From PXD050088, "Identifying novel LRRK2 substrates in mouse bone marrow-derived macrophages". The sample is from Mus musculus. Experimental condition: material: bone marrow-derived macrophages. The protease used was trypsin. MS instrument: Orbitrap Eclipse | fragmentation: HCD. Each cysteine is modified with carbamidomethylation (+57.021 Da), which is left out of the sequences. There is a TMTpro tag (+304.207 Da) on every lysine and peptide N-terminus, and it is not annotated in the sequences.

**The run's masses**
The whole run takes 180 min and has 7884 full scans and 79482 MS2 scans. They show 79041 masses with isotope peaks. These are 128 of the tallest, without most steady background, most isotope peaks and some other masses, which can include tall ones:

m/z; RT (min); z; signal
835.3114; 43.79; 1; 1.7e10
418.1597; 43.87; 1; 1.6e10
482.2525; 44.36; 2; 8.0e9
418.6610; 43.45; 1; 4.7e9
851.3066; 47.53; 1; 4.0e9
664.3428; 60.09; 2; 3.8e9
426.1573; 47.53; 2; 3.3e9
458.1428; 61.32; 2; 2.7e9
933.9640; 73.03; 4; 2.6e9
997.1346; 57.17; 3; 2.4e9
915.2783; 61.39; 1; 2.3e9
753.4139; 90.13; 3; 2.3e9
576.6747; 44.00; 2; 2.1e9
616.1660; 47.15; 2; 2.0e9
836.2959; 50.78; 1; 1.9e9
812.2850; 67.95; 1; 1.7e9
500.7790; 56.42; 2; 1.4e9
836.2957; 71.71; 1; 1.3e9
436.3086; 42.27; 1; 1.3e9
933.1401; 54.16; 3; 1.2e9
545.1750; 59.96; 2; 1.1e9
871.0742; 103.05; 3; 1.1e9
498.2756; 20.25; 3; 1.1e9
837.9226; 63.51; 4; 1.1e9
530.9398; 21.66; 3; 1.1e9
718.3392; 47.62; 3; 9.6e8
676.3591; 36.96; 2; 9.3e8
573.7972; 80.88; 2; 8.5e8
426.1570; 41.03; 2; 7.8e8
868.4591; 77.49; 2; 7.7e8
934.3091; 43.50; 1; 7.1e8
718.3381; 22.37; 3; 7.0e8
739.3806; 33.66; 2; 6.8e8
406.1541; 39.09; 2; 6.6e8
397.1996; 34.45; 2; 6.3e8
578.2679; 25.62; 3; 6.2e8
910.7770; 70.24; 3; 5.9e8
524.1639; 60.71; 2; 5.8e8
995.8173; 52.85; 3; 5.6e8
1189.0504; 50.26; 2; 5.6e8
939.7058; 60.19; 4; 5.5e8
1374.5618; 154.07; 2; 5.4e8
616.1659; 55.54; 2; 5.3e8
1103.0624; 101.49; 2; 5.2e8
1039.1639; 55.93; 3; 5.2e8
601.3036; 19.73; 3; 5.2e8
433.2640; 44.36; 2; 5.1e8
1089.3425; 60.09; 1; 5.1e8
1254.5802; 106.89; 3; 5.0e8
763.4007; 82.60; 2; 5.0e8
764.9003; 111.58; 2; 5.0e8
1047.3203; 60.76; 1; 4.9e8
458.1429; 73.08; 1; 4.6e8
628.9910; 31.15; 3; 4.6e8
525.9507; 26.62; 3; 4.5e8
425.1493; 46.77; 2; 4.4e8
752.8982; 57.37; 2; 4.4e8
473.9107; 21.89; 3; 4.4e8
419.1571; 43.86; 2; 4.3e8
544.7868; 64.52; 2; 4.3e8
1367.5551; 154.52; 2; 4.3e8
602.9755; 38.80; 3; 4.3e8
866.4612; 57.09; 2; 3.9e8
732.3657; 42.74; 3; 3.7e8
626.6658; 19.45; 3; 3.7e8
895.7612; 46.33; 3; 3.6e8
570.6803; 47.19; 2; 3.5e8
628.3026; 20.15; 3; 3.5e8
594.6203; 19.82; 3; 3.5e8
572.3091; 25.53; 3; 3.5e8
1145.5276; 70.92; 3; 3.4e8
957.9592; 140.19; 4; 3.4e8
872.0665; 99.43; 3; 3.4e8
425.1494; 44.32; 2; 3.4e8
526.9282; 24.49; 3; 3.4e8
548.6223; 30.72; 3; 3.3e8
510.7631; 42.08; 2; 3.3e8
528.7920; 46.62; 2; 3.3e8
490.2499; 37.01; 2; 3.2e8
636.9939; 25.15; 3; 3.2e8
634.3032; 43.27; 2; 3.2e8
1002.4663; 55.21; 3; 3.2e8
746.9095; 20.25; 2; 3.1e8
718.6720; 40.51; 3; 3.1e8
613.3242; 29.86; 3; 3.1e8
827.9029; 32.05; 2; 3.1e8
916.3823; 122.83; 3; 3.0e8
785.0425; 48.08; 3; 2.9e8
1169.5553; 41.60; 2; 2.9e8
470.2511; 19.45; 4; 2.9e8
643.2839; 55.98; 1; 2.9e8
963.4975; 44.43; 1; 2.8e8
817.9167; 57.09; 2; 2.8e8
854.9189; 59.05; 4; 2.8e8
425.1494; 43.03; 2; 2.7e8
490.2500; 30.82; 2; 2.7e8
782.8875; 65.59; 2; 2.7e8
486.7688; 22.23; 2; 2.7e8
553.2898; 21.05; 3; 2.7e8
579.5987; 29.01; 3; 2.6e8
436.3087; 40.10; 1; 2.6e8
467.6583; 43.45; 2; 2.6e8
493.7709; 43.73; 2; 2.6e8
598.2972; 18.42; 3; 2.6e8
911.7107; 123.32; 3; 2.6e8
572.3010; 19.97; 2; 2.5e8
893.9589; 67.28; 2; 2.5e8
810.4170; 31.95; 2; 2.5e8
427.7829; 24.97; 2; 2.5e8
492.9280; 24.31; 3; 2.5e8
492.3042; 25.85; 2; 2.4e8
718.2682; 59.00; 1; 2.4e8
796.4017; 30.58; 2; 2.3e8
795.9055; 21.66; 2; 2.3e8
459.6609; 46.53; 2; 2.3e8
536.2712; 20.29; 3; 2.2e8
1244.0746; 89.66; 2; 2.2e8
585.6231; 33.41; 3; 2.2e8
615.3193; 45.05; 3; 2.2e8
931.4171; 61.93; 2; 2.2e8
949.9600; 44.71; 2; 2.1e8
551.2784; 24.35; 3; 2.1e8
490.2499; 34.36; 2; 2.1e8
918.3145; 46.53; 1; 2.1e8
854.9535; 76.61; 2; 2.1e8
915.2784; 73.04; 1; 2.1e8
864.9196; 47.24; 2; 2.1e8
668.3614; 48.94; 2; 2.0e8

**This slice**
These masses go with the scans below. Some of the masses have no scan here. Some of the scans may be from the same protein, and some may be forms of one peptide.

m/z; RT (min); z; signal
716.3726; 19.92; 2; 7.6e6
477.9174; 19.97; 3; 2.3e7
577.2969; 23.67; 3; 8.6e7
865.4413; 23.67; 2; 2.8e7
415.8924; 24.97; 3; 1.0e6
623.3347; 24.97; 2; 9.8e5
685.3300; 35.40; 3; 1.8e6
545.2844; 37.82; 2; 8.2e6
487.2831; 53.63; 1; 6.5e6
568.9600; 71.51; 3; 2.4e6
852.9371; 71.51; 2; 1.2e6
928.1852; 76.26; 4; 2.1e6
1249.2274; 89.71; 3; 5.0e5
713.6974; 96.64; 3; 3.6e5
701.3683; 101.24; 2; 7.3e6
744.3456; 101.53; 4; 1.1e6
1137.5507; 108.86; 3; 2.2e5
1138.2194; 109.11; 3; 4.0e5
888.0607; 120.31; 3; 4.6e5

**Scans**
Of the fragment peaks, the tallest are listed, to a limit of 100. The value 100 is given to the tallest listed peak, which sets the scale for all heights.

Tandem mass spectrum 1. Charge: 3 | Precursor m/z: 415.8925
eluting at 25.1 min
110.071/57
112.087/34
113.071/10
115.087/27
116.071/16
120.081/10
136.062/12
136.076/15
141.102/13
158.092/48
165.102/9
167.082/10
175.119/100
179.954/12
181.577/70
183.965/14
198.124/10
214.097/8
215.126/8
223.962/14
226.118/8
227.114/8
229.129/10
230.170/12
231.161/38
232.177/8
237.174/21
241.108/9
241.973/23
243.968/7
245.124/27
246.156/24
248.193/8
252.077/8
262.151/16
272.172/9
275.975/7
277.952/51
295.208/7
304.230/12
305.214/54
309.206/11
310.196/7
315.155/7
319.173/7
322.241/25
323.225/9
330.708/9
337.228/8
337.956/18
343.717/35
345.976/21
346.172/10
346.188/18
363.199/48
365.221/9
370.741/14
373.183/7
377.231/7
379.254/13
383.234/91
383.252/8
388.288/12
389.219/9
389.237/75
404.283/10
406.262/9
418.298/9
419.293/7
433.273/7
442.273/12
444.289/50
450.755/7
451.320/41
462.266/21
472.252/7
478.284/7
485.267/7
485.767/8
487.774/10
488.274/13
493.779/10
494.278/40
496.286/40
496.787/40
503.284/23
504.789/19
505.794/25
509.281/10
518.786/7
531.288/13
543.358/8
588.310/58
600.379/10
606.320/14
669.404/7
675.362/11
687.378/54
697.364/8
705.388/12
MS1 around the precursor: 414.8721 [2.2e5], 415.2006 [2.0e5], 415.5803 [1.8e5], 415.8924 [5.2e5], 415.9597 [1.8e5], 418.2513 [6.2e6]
Sequence: RVGS[+79.9663]VTSR 0.99
Peak identities:
| m/z | ion |
|---|---|
| 112.087 | imm. R-NH3 |
| 158.092 | y1-NH3 |
| 175.119 | y1 |
| 231.161 | b1 2+ |
| 245.124 | y2-NH3 |
| 262.151 | y2 |
| 305.214 | tag ion |
| 309.206 | b3 2+ |
| 343.717 | b4-H3PO4 2+ |
| 346.172 | y3-NH3 |
| 363.199 | y3 |
| 383.234 | precursor-H3PO4 3+ |
| 462.266 | y4 |
| 531.288 | y5-H3PO4 |
| 543.358 | b2-NH3 |
| 588.310 | y6-H3PO4 |
| 600.379 | b3-NH3 |
| 687.378 | y7-H3PO4 |

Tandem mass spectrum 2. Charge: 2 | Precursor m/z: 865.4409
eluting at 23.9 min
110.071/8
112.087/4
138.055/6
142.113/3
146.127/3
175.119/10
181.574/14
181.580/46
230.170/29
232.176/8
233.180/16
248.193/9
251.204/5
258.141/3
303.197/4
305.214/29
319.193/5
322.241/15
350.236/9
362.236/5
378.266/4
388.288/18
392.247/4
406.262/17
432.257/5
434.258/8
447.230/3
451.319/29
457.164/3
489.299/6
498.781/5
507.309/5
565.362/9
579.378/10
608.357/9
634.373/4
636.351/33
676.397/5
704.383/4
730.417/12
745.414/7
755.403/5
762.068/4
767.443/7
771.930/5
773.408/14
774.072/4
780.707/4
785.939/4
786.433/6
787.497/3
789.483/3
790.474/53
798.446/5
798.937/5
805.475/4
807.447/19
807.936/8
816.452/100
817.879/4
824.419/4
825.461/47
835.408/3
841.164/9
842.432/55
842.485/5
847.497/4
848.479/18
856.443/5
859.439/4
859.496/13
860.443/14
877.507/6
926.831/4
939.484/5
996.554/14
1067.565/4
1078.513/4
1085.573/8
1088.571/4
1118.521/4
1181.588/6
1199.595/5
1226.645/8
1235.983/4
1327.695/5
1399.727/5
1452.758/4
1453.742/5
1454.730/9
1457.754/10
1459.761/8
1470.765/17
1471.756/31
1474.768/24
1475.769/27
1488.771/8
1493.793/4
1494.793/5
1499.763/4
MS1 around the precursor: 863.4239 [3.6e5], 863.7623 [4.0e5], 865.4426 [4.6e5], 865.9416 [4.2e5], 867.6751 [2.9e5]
Sequence: TTEHS[+79.9663]PNQK 0.99
Peak identities:
| m/z | ion |
|---|---|
| 110.071 | imm. H |
| 305.214 | tag ion |
| 378.266 | a1 |
| 406.262 | b1 |
| 451.319 | y1 |
| 489.299 | b2-H2O |
| 498.781 | y6-H3PO4 2+ |
| 507.309 | b2 |
| 579.378 | y2 |
| 608.357 | a3 |
| 636.351 | b3 |
| 676.397 | y3-NH3 |
| 745.414 | a4 |
| 755.403 | b4-H2O |
| 773.408 | b4 |
| 790.474 | y4 |
| 816.452 | precursor-H3PO4 2+ |
| 842.432 | b5-H3PO4 |
| 856.443 | precursor-H2O 2+ |
| 859.496 | y5-H3PO4 |
| 939.484 | b6-H3PO4 |
| 996.554 | y6-H3PO4 |
| 1181.588 | b8-H3PO4 |
| 1226.645 | y8-H3PO4 |

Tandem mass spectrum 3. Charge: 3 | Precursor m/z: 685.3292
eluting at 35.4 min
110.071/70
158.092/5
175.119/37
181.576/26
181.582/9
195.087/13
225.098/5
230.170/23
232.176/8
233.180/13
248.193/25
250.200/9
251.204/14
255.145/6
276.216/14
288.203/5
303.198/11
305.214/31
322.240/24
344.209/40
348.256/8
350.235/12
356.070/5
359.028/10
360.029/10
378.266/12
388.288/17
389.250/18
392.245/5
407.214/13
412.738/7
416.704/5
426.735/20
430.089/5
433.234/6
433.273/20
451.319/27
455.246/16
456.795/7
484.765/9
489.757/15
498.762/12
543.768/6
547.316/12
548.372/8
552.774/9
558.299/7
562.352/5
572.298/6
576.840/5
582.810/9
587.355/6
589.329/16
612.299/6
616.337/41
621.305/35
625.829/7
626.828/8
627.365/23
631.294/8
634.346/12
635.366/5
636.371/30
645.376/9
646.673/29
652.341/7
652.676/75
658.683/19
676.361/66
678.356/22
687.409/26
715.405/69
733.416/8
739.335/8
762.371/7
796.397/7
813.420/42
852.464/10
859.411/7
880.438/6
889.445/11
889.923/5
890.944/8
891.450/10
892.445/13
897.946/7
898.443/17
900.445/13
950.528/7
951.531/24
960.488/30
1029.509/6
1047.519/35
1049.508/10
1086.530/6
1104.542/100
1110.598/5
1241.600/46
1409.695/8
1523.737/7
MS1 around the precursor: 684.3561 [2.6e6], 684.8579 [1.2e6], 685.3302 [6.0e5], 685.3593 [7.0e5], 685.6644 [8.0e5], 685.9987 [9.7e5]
Sequence: QNS[+79.9663]VHGSFHSAETLR 0.99
Peak identities:
| m/z | ion |
|---|---|
| 110.071 | imm. H |
| 158.092 | y1-NH3 |
| 175.119 | y1 |
| 195.087 | HG internal |
| 225.098 | HS internal |
| 288.203 | y2 |
| 305.214 | tag ion |
| 389.250 | y3 |
| 407.214 | y7 2+ |
| 426.735 | b5-H3PO4 2+ |
| 433.273 | b1 |
| 455.246 | b6-H3PO4 2+ |
| 498.762 | b7-H3PO4 2+ |
| 543.768 | y10-H2O 2+ |
| 547.316 | b2 |
| 552.774 | y10 2+ |
| 572.298 | y5-NH3 |
| 589.329 | y5 |
| 612.299 | y11-H2O 2+ |
| 616.337 | b3-H3PO4 |
| 621.305 | y11 2+ |
| 652.676 | precursor-H3PO4 3+ |
| 676.361 | y6 |
| 715.405 | b4-H3PO4 |
| 762.371 | y14-H3PO4 2+ |
| 796.397 | y7-NH3 |
| 813.420 | y7 |
| 852.464 | b5-H3PO4 |
| 891.450 | b14-H3PO4 2+ |
| 960.488 | y8 |
| 1029.509 | y9-H2O |
| 1047.519 | y9 |
| 1086.530 | y10-H2O |
| 1104.542 | y10 |
| 1241.600 | y11 |
| 1409.695 | y13-H3PO4 |
| 1523.737 | y14-H3PO4 |

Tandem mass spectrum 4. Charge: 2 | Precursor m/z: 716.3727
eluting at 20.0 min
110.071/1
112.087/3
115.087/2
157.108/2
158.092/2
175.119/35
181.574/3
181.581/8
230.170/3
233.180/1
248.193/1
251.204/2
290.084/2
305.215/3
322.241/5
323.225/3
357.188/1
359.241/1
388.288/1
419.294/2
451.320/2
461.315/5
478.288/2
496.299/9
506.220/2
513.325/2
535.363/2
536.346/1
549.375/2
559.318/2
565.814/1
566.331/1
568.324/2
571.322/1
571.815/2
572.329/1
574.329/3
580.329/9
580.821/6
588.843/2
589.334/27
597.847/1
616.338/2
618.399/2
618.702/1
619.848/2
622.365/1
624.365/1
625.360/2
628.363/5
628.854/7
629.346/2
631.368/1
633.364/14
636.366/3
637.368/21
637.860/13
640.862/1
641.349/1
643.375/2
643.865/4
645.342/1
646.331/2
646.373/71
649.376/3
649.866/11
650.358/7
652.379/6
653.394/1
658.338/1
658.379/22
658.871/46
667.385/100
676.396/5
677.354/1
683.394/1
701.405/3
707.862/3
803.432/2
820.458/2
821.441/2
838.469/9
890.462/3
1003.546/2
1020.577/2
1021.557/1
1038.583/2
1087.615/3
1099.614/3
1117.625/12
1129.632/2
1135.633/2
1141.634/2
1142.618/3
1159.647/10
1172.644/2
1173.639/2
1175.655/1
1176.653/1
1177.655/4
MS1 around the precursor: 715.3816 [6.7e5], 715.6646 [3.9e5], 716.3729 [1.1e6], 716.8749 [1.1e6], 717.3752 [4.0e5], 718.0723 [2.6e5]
Sequence: RGDTSS[+79.9663]LRR 0.95
Peak identities:
| m/z | ion |
|---|---|
| 112.087 | imm. R-NH3 |
| 157.108 | y1-H2O |
| 158.092 | y1-NH3 |
| 175.119 | y1 |
| 305.215 | tag ion |
| 461.315 | b1 |
| 513.325 | y4-H3PO4 |
| 580.329 | b8-H3PO4 2+ |
| 616.338 | b3-NH3 |
| 633.364 | b3 |
| 667.385 | precursor-H3PO4 2+ |
| 701.405 | y6-H3PO4 |
| 707.862 | precursor-NH3 2+ |
| 803.432 | b5-H2O |
| 821.441 | b5 |
| 890.462 | b6-H3PO4 |
| 1003.546 | b7-H3PO4 |
| 1159.647 | b8-H3PO4 |

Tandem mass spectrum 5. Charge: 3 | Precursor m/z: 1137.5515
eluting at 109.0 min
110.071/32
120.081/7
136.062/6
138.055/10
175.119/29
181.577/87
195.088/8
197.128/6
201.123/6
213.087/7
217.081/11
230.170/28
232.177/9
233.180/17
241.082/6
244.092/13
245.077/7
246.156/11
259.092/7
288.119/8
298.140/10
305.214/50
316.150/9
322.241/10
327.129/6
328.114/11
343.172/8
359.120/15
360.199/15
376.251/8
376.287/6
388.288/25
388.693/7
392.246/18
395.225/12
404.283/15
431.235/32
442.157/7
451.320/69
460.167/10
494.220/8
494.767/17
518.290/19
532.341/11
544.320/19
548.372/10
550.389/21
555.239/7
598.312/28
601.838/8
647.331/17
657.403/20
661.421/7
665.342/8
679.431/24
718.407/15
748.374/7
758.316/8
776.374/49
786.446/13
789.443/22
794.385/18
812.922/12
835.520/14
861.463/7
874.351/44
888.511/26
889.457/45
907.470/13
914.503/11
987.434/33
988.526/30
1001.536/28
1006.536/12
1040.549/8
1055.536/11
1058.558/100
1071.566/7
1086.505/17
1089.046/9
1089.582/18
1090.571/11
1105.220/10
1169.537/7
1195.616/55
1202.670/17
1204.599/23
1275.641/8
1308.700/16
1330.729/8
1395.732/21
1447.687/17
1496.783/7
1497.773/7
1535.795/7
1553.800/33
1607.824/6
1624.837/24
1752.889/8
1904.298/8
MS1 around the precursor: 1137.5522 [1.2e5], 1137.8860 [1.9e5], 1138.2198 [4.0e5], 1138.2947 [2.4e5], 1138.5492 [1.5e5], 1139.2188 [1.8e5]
Sequence: SGS[+79.9663]EEIVTDAGDLQAGTSLHGSQELLANAR 0.95
Peak identities:
| m/z | ion |
|---|---|
| 110.071 | imm. H |
| 175.119 | y1 |
| 195.088 | HG internal |
| 201.123 | VT internal |
| 217.081 | TD internal |
| 241.082 | EE-H2O internal |
| 244.092 | DAG internal |
| 246.156 | y2 |
| 259.092 | EE internal |
| 288.119 | TDA internal |
| 298.140 | VTD-H2O internal |
| 305.214 | tag ion |
| 316.150 | VTD internal |
| 343.172 | y3-NH3 |
| 359.120 | DAGD internal |
| 360.199 | y3 |
| 392.246 | b1 |
| 431.235 | y4 |
| 518.290 | b3-H3PO4 |
| 544.320 | y5 |
| 598.312 | y11 2+ |
| 647.331 | b4-H3PO4 |
| 657.403 | y6 |
| 776.374 | b5-H3PO4 |
| 786.446 | y7 |
| 812.922 | y16 2+ |
| 874.351 | b5 |
| 889.457 | b6-H3PO4 |
| 914.503 | y8 |
| 987.434 | b6 |
| 988.526 | b7-H3PO4 |
| 1001.536 | y9 |
| 1040.549 | y10-H2O |
| 1058.558 | y10 |
| 1086.505 | b7 |
| 1089.582 | b8-H3PO4 |
| 1169.537 | b8-H2O |
| 1195.616 | y11 |
| 1204.599 | b9-H3PO4 |
| 1275.641 | b10-H3PO4 |
| 1308.700 | y12 |
| 1395.732 | y13 |
| 1447.687 | b12-H3PO4 |
| 1496.783 | y14 |
| 1535.795 | y15-H2O |
| 1553.800 | y15 |
| 1607.824 | y16-NH3 |
| 1624.837 | y16 |
| 1752.889 | y17 |

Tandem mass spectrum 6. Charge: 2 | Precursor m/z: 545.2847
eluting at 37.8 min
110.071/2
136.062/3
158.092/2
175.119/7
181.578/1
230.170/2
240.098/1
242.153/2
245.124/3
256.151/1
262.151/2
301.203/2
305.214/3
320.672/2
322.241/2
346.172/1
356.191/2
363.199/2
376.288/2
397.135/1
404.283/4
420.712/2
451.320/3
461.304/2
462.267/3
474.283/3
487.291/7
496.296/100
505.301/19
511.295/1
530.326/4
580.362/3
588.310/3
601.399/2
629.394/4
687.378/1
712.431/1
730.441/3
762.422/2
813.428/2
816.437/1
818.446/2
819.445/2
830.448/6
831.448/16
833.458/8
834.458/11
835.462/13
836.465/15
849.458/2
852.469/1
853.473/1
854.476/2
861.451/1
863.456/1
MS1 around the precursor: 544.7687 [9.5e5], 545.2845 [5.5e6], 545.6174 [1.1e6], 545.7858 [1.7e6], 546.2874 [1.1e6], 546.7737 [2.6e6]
Against scan 1, this peptide measures about 156.10 Da lighter. Shared peaks include that scan's y1, y2, y3 and y4.
Sequence: VGS[+79.9663]VTSR 0.90
Peak identities:
| m/z | ion |
|---|---|
| 158.092 | y1-NH3 |
| 175.119 | y1 |
| 245.124 | y2-NH3 |
| 262.151 | y2 |
| 305.214 | tag ion |
| 346.172 | y3-NH3 |
| 363.199 | y3 |
| 376.288 | a1 |
| 404.283 | b1 |
| 461.304 | b2 |
| 462.267 | y4 |
| 496.296 | precursor-H3PO4 2+ |
| 530.326 | b3-H3PO4 |
| 588.310 | y6-H3PO4 |
| 629.394 | b4-H3PO4 |
| 730.441 | b5-H3PO4 |

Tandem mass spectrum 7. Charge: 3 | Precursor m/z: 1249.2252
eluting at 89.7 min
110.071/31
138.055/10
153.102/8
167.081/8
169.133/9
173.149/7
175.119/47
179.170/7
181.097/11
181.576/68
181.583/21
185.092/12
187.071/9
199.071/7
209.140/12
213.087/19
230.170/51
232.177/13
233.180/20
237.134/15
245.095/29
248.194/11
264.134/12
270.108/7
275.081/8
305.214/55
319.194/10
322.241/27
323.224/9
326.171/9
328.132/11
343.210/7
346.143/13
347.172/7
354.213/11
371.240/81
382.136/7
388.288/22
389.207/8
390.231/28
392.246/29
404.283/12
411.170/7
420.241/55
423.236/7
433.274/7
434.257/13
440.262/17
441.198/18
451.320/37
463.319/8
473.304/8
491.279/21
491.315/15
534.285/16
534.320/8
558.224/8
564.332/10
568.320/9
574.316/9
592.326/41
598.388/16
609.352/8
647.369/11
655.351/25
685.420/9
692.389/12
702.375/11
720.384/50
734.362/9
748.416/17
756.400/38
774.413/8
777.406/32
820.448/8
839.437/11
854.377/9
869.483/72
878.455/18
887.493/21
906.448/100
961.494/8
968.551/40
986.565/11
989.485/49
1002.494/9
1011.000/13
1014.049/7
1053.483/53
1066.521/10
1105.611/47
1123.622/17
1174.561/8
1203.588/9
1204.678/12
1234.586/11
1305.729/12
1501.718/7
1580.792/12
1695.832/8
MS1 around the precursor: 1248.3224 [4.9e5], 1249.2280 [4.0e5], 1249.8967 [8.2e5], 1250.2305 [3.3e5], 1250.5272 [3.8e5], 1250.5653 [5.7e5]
Sequence: DATQGEM[+15.9949]PM[+15.9949]TTEPDLDNCTVHVLTSQS[+79.9663]PVR 0.98
Peak identities:
| m/z | ion |
|---|---|
| 110.071 | imm. H |
| 175.119 | y1 |
| 185.092 | PD-CO internal |
| 187.071 | GE internal |
| 209.140 | VH-CO internal |
| 213.087 | PD internal |
| 237.134 | VH internal |
| 245.095 | M[+15.9949]P internal |
| 275.081 | NC internal |
| 305.214 | tag ion |
| 326.171 | PDL internal |
| 328.132 | PM[+15.9949]T-H2O internal |
| 346.143 | PM[+15.9949]T internal |
| 354.213 | y3-NH3 |
| 371.240 | y3 |
| 392.246 | a1 |
| 420.241 | b1 |
| 440.262 | y4-H3PO4 |
| 441.198 | PDLD internal |
| 491.279 | b2 |
| 564.332 | a3 |
| 568.320 | y5-H3PO4 |
| 574.316 | b3-H2O |
| 592.326 | b3 |
| 655.351 | y6-H3PO4 |
| 692.389 | a4 |
| 702.375 | b4-H2O |
| 720.384 | b4 |
| 756.400 | y7-H3PO4 |
| 777.406 | b5 |
| 854.377 | y7 |
| 869.483 | y8-H3PO4 |
| 878.455 | a6 |
| 906.448 | b6 |
| 968.551 | y9-H3PO4 |
| 989.485 | b7-CH4SO |
| 1053.483 | b7 |
| 1066.521 | y9 |
| 1105.611 | y10-H3PO4 |
| 1203.588 | y10 |
| 1204.678 | y11-H3PO4 |
| 1305.729 | y12-H3PO4 |

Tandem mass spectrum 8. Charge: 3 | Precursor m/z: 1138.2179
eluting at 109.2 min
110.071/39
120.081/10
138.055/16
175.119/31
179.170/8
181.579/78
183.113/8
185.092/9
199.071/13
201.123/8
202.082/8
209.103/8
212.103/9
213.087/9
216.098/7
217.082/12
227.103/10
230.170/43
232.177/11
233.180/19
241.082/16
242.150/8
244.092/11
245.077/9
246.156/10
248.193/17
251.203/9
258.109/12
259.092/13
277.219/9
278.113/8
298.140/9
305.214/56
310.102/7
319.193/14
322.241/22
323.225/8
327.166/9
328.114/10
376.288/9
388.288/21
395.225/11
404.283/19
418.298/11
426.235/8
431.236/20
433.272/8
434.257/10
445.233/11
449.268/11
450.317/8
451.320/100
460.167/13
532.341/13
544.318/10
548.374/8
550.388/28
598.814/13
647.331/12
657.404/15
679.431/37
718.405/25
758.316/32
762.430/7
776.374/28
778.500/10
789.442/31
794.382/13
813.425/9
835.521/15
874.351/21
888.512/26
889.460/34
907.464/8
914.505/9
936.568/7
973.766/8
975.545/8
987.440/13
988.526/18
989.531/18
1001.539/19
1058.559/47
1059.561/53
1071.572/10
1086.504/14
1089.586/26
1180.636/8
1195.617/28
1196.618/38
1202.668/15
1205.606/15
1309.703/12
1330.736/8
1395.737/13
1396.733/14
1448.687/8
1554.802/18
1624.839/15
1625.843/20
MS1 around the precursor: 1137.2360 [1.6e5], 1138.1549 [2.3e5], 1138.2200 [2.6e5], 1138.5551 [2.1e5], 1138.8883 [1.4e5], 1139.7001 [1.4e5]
Sequence: SGS[+79.9663]EEIVTDAGDLQAGTSLHGSQELLANAR selected as M+2 0.90 or S[+79.9663]GSEEIVTDAGDLQAGTSLHGSQELLANAR selected as M+2 0.10
Peak identities for the first candidate:
| m/z | ion |
|---|---|
| 110.071 | imm. H |
| 175.119 | y1 |
| 244.092 | DAG internal |
| 246.156 | y2 |
| 305.214 | tag ion |
| 431.236 | y4 |
| 449.268 | b2 |
| 544.318 | y5 |
| 647.331 | b4-H3PO4 |
| 657.404 | y6 |
| 776.374 | b5-H3PO4 |
| 874.351 | b5 |
| 889.460 | b6-H3PO4 |
| 914.505 | y8 |
| 987.440 | b6 |
| 988.526 | b7-H3PO4 |
| 989.531 | b7-H3PO4 13C |
| 1001.539 | y9 |
| 1058.559 | y10 |
| 1059.561 | y10 13C |
| 1086.504 | b7 |
| 1195.617 | y11 |
| 1196.618 | y11 13C |
| 1395.737 | y13 |
| 1396.733 | y13 13C |
| 1624.839 | y16 |
| 1625.843 | y16 13C |

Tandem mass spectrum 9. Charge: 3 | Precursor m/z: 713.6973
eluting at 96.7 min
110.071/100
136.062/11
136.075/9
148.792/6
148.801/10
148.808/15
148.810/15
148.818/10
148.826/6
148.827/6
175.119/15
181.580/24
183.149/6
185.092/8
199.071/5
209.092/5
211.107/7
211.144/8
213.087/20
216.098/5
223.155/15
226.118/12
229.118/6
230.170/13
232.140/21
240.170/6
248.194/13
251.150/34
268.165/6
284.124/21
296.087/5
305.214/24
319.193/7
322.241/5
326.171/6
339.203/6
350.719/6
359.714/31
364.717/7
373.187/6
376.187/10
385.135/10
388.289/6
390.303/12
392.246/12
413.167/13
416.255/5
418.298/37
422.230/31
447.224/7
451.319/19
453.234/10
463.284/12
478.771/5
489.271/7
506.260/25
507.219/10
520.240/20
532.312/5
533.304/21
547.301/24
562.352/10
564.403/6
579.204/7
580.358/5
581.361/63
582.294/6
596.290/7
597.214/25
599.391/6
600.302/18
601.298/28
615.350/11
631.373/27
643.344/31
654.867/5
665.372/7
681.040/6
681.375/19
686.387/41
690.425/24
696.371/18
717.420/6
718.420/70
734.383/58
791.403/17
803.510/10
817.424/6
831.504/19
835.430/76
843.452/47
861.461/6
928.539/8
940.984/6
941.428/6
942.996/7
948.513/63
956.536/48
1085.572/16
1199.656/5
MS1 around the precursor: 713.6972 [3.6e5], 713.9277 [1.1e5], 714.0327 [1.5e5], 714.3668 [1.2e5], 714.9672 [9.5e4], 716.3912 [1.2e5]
Sequence: SAVS[+79.9663]PDLHITPIYEGR 0.99
Peak identities:
| m/z | ion |
|---|---|
| 110.071 | imm. H |
| 136.075 | imm. Y |
| 175.119 | y1 |
| 232.140 | y2 |
| 305.214 | tag ion |
| 326.171 | PDL internal |
| 392.246 | b1 |
| 463.284 | b2 |
| 507.219 | y4-NH3 |
| 547.301 | b8-H3PO4 2+ |
| 562.352 | b3 |
| 596.290 | b8 2+ |
| 631.373 | b4-H3PO4 |
| 681.040 | precursor-H3PO4 3+ |
| 734.383 | y6 |
| 817.424 | y7-H2O |
| 835.430 | y7 |
| 843.452 | b6-H3PO4 |
| 941.428 | b6 |
| 948.513 | y8 |
| 956.536 | b7-H3PO4 |
| 1085.572 | y9 |

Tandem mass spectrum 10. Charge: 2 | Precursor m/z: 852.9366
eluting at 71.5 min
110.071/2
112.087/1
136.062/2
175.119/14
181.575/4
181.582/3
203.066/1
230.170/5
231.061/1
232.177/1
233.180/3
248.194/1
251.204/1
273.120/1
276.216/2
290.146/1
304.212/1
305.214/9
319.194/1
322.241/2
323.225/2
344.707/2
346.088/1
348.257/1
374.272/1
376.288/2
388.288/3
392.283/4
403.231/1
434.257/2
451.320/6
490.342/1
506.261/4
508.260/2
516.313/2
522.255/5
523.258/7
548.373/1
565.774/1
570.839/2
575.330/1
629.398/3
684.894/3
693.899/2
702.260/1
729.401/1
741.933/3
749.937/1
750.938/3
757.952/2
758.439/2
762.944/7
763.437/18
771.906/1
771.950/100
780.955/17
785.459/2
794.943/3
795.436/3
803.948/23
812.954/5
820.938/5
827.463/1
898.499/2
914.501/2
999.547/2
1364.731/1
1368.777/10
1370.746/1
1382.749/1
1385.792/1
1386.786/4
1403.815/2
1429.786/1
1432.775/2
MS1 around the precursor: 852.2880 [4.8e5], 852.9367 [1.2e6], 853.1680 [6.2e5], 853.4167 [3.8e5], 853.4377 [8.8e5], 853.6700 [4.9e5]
Sequence: M[+15.9949]RTAS[+79.9663]ELLLDR 0.98
Peak identities:
| m/z | ion |
|---|---|
| 112.087 | imm. R-NH3 |
| 175.119 | y1 |
| 273.120 | y2-NH3 |
| 290.146 | y2 |
| 305.214 | tag ion |
| 403.231 | y3 |
| 516.313 | y4 |
| 629.398 | y5 |
| 758.439 | y6 |
| 803.948 | precursor-H3PO4 2+ |
| 820.938 | precursor-CH4SO 2+ |
| 827.463 | y7-H3PO4 |
| 898.499 | y8-H3PO4 |
| 999.547 | y9-H3PO4 |
| 1432.775 | b10-H3PO4 |

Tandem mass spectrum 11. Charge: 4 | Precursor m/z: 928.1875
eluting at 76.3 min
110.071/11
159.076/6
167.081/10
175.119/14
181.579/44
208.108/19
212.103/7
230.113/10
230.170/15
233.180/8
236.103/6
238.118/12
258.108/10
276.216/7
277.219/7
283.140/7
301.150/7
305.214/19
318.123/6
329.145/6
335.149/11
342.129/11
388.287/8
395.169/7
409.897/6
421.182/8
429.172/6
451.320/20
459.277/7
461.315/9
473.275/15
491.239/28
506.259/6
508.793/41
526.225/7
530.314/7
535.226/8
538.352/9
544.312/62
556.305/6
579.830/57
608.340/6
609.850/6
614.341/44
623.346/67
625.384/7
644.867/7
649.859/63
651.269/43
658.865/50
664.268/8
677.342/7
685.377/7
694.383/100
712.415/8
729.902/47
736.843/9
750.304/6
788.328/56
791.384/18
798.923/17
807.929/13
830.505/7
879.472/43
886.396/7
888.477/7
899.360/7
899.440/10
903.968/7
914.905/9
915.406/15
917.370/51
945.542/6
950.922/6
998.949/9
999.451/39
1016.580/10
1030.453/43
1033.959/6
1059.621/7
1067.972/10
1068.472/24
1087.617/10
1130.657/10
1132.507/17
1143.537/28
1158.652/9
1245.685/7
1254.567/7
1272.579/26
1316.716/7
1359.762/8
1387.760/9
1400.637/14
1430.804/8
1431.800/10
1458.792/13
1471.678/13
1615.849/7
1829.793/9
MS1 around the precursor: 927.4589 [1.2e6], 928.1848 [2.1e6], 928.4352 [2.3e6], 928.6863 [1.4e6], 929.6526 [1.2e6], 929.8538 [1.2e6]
Sequence: no peptide assigned

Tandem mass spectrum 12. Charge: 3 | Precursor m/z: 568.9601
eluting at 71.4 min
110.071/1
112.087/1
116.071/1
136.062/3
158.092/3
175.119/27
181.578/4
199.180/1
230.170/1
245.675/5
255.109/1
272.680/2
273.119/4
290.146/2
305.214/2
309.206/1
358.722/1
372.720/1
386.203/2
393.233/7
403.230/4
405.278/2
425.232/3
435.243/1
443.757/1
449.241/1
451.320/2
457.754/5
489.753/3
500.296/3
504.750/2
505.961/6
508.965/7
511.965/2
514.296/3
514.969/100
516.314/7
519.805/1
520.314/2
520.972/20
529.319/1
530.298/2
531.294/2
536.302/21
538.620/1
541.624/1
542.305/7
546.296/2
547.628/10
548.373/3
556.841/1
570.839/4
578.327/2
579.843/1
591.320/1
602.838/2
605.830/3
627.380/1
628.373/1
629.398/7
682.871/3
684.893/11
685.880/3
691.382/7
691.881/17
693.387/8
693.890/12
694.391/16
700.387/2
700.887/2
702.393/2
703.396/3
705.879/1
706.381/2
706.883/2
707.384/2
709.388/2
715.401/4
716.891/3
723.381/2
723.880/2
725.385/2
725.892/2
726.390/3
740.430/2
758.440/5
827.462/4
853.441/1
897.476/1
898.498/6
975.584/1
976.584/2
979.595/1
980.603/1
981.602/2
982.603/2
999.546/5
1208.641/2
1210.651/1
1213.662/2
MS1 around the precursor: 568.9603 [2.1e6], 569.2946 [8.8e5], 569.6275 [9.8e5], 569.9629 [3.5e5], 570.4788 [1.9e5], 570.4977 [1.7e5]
The same neutral mass as scan 10, in a different charge state and at about the same time. The peaks in common include scan 10's y1, y2, y3, y4, y5 and y6.
Sequence: M[+15.9949]RTAS[+79.9663]ELLLDR 0.99
Peak identities:
| m/z | ion |
|---|---|
| 112.087 | imm. R-NH3 |
| 158.092 | y1-NH3 |
| 175.119 | y1 |
| 273.119 | y2-NH3 |
| 290.146 | y2 |
| 305.214 | tag ion |
| 386.203 | y3-NH3 |
| 403.230 | y3 |
| 425.232 | b5-H3PO4 2+ |
| 489.753 | b6-H3PO4 2+ |
| 516.314 | y4 |
| 536.302 | precursor-H3PO4 3+ |
| 546.296 | b7-H3PO4 2+ |
| 547.628 | precursor-CH4SO 3+ |
| 578.327 | y10-H3PO4 2+ |
| 591.320 | b2-NH3 |
| 602.838 | b8-H3PO4 2+ |
| 629.398 | y5 |
| 691.382 | b3-H2O |
| 716.891 | b10-H3PO4 2+ |
| 740.430 | y6-H2O |
| 758.440 | y6 |
| 827.462 | y7-H3PO4 |
| 898.498 | y8-H3PO4 |
| 999.546 | y9-H3PO4 |

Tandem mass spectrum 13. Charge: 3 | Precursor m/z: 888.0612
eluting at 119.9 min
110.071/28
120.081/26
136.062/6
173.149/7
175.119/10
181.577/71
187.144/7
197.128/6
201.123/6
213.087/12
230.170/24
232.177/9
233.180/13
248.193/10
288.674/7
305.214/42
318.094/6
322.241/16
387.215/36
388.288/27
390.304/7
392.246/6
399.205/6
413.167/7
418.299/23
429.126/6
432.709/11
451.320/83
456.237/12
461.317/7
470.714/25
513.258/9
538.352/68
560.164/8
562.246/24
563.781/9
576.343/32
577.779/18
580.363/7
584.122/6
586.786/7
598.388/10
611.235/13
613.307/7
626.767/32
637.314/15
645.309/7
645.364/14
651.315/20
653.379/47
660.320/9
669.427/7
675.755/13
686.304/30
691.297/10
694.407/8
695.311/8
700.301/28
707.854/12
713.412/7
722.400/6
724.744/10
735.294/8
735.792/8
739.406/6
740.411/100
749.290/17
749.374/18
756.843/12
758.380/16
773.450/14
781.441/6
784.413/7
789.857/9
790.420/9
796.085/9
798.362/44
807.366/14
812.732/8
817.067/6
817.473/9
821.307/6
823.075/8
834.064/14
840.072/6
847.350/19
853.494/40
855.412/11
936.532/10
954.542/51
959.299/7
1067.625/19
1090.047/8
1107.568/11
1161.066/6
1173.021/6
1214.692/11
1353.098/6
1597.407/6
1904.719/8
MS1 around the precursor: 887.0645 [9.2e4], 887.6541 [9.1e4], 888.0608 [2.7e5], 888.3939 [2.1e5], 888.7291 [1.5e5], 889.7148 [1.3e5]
Sequence: RDS[+79.9663]QS[+79.9663]S[+79.9663]NEFLTISDSK 0.90
Peak identities:
| m/z | ion |
|---|---|
| 120.081 | imm. F |
| 201.123 | IS internal |
| 288.674 | b2 2+ |
| 305.214 | tag ion |
| 387.215 | b4-H3PO4 2+ |
| 451.320 | y1 |
| 461.317 | b1 |
| 470.714 | b5-H3PO4 2+ |
| 538.352 | y2 |
| 576.343 | b2 |
| 611.235 | b7-H3PO4 2+ |
| 645.364 | b3-H3PO4 |
| 653.379 | y3 |
| 675.755 | b8-H3PO4 2+ |
| 722.400 | y4-H2O |
| 724.744 | b8 2+ |
| 740.411 | y4 |
| 749.290 | b9-H3PO4 2+ |
| 853.494 | y5 |
| 936.532 | y6-H2O |
| 954.542 | y6 |
| 1067.625 | y7 |
| 1214.692 | y8 |

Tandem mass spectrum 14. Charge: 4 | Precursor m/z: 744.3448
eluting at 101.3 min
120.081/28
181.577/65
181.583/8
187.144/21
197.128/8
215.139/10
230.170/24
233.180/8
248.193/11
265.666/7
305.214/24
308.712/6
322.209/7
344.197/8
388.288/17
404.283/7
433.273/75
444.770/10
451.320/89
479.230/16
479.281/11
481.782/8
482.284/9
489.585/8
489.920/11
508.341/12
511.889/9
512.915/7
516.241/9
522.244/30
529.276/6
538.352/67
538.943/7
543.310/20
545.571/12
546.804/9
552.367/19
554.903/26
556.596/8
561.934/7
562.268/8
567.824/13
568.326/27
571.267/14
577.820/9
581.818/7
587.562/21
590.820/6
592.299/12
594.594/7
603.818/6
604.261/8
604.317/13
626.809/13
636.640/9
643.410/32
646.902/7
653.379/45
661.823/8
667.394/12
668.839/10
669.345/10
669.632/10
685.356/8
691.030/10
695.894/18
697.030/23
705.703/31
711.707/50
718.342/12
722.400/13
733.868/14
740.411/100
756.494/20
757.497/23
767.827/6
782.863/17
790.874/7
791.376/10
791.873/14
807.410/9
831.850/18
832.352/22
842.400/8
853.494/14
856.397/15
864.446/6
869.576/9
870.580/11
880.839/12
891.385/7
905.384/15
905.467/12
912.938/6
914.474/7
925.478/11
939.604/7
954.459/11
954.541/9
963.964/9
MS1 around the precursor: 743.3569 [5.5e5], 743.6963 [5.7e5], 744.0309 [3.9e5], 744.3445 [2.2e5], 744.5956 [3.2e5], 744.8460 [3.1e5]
Compared with scan 13, this peptide measures about 312.19 Da heavier. Recurring here: scan 13's y1, y2, y3, y4, y5 and y6. Moved by the same mass, divided by the ion's charge: scan 13's b2 2+ to 444.770 (b5 2+ here), b8 2+ to 880.839 (b11 2+ here).
Sequence: VGRRDS[+79.9663]QS[+79.9663]S[+79.9663]NEFLTISDSK 0.98
Peak identities:
| m/z | ion |
|---|---|
| 120.081 | imm. F |
| 305.214 | tag ion |
| 404.283 | b1 |
| 444.770 | b5 2+ |
| 451.320 | y1 |
| 479.281 | b6-H3PO4 2+ |
| 538.352 | y2 |
| 543.310 | b7-H3PO4 2+ |
| 587.562 | b11 3+ |
| 592.299 | b7 2+ |
| 626.809 | b8-H3PO4 2+ |
| 653.379 | y3 |
| 722.400 | y4-H2O |
| 740.411 | y4 |
| 831.850 | b11-H3PO4 2+ |
| 832.352 | b11-H3PO4 2+ 13C |
| 853.494 | y5 |
| 880.839 | b11 2+ |
| 905.384 | b12-H3PO4 2+ |
| 954.541 | y6 |

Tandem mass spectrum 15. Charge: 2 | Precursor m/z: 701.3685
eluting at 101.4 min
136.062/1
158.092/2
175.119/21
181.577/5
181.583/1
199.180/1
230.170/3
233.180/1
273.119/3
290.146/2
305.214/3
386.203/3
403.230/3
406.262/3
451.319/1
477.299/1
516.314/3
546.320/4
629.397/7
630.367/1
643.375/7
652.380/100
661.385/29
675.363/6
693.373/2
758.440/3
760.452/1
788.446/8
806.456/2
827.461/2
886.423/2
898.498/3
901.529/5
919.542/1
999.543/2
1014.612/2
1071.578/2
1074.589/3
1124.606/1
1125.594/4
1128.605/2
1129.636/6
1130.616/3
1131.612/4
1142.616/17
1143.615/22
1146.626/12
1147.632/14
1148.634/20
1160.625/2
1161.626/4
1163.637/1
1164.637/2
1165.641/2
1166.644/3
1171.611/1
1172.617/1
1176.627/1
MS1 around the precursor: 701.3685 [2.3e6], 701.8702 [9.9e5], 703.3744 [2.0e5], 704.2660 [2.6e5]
Relative to scan 12, the neutral mass is about 303.14 Da lighter. Shared peaks include scan 12's y1, y2, y3, y4, y5 and y6.
Sequence: TAS[+79.9663]ELLLDR 0.99
Peak identities:
| m/z | ion |
|---|---|
| 158.092 | y1-NH3 |
| 175.119 | y1 |
| 273.119 | y2-NH3 |
| 290.146 | y2 |
| 305.214 | tag ion |
| 386.203 | y3-NH3 |
| 403.230 | y3 |
| 406.262 | b1 |
| 477.299 | b2 |
| 516.314 | y4 |
| 546.320 | b3-H3PO4 |
| 629.397 | y5 |
| 652.380 | precursor-H3PO4 2+ |
| 675.363 | b4-H3PO4 |
| 758.440 | y6 |
| 788.446 | b5-H3PO4 |
| 827.461 | y7-H3PO4 |
| 886.423 | b5 |
| 898.498 | y8-H3PO4 |
| 901.529 | b6-H3PO4 |
| 1014.612 | b7-H3PO4 |
| 1129.636 | b8-H3PO4 |

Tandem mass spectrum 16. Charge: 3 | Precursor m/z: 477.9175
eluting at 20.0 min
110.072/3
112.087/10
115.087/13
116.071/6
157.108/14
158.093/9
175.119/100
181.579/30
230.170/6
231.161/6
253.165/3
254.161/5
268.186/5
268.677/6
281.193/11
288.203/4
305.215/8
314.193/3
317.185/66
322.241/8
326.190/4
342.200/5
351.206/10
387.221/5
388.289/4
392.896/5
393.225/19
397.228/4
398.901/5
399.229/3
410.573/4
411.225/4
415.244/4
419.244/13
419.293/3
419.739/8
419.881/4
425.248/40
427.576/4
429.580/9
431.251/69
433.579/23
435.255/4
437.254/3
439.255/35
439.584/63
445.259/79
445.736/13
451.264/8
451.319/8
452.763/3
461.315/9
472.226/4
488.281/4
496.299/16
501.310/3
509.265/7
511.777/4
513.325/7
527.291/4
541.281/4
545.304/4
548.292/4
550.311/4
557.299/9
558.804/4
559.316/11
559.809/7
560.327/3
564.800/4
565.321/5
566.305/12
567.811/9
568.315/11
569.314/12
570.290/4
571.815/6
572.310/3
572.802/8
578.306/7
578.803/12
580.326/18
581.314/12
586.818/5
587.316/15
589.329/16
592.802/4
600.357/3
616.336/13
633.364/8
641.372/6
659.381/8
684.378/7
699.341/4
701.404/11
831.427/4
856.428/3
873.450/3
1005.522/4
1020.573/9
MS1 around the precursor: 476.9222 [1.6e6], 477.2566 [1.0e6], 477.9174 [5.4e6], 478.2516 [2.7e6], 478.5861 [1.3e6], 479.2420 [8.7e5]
Same neutral mass as scan 4, in a different charge state and at about the same time. The peaks in common include scan 4's b1, b3 and y1.
Sequence: RGDTSS[+79.9663]LRR 0.90 or RGDTS[+79.9663]SLRR 0.05
Peak identities for the first candidate:
| m/z | ion |
|---|---|
| 112.087 | imm. R-NH3 |
| 157.108 | y1-H2O |
| 158.093 | y1-NH3 |
| 175.119 | y1 |
| 231.161 | b1 2+ |
| 305.215 | tag ion |
| 314.193 | y2-NH3 |
| 317.185 | b3 2+ |
| 351.206 | y6-H3PO4 2+ |
| 411.225 | b5 2+ |
| 445.259 | precursor-H3PO4 3+ |
| 445.736 | b6-H3PO4 2+ |
| 461.315 | b1 |
| 501.310 | b2-NH3 |
| 513.325 | y4-H3PO4 |
| 580.326 | b8-H3PO4 2+ |
| 600.357 | y5-H3PO4 |
| 616.336 | b3-NH3 |
| 633.364 | b3 |
| 701.404 | y6-H3PO4 |
| 873.450 | y8-H3PO4 |

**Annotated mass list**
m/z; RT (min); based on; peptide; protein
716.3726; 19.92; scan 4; RGDTSS[+79.9663]LRR; Bmp2k
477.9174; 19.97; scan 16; RGDTSS[+79.9663]LRR (site uncertain); Bmp2k
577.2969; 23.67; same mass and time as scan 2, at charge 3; TTEHS[+79.9663]PNQK; Bmp2k
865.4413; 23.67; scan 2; TTEHS[+79.9663]PNQK; Bmp2k
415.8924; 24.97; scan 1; RVGS[+79.9663]VTSR; Pkp4
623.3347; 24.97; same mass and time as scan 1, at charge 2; RVGS[+79.9663]VTSR; Pkp4
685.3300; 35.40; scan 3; QNS[+79.9663]VHGSFHSAETLR; Bmp2k
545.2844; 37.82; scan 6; VGS[+79.9663]VTSR; Pkp4
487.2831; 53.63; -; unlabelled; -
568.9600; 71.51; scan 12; M[+15.9949]RTAS[+79.9663]ELLLDR; Piezo1
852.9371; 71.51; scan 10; M[+15.9949]RTAS[+79.9663]ELLLDR; Piezo1
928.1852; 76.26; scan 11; unlabelled; -
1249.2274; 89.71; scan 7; DATQGEM[+15.9949]PM[+15.9949]TTEPDLDNCTVHVLTSQS[+79.9663]PVR; Piezo1
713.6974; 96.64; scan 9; SAVS[+79.9663]PDLHITPIYEGR; Pkp4
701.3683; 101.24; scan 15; TAS[+79.9663]ELLLDR; Piezo1
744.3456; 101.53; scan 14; VGRRDS[+79.9663]QS[+79.9663]S[+79.9663]NEFLTISDSK; Bmp2k
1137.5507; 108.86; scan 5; SGS[+79.9663]EEIVTDAGDLQAGTSLHGSQELLANAR; Piezo1
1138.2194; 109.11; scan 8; SGS[+79.9663]EEIVTDAGDLQAGTSLHGSQELLANAR selected as M+2 (site uncertain); Piezo1
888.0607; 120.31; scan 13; RDS[+79.9663]QS[+79.9663]S[+79.9663]NEFLTISDSK; Bmp2k

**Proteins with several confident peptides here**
- Scans 1, 6 and 9: 3 peptides of Plakophilin-4 (Pkp4, Q68FH0). These scans cover residues 286-293 and 402-417 of its 1190 residues.
- Scans 2, 3, 4, 13, 14 and 16: 5 peptides of BMP-2-inducible protein kinase (Bmp2k, Q91Z96). These scans cover residues 681-689, 802-810, 1005-1023 and 1085-1099 of its 1138 residues.
- Scans 5, 7, 8, 10, 12 and 15: 4 peptides of Piezo-type mechanosensitive ion channel component 1 (Piezo1, E2JF22). These scans cover residues 373-402, 1610-1639 and 1642-1652 of its 2547 residues.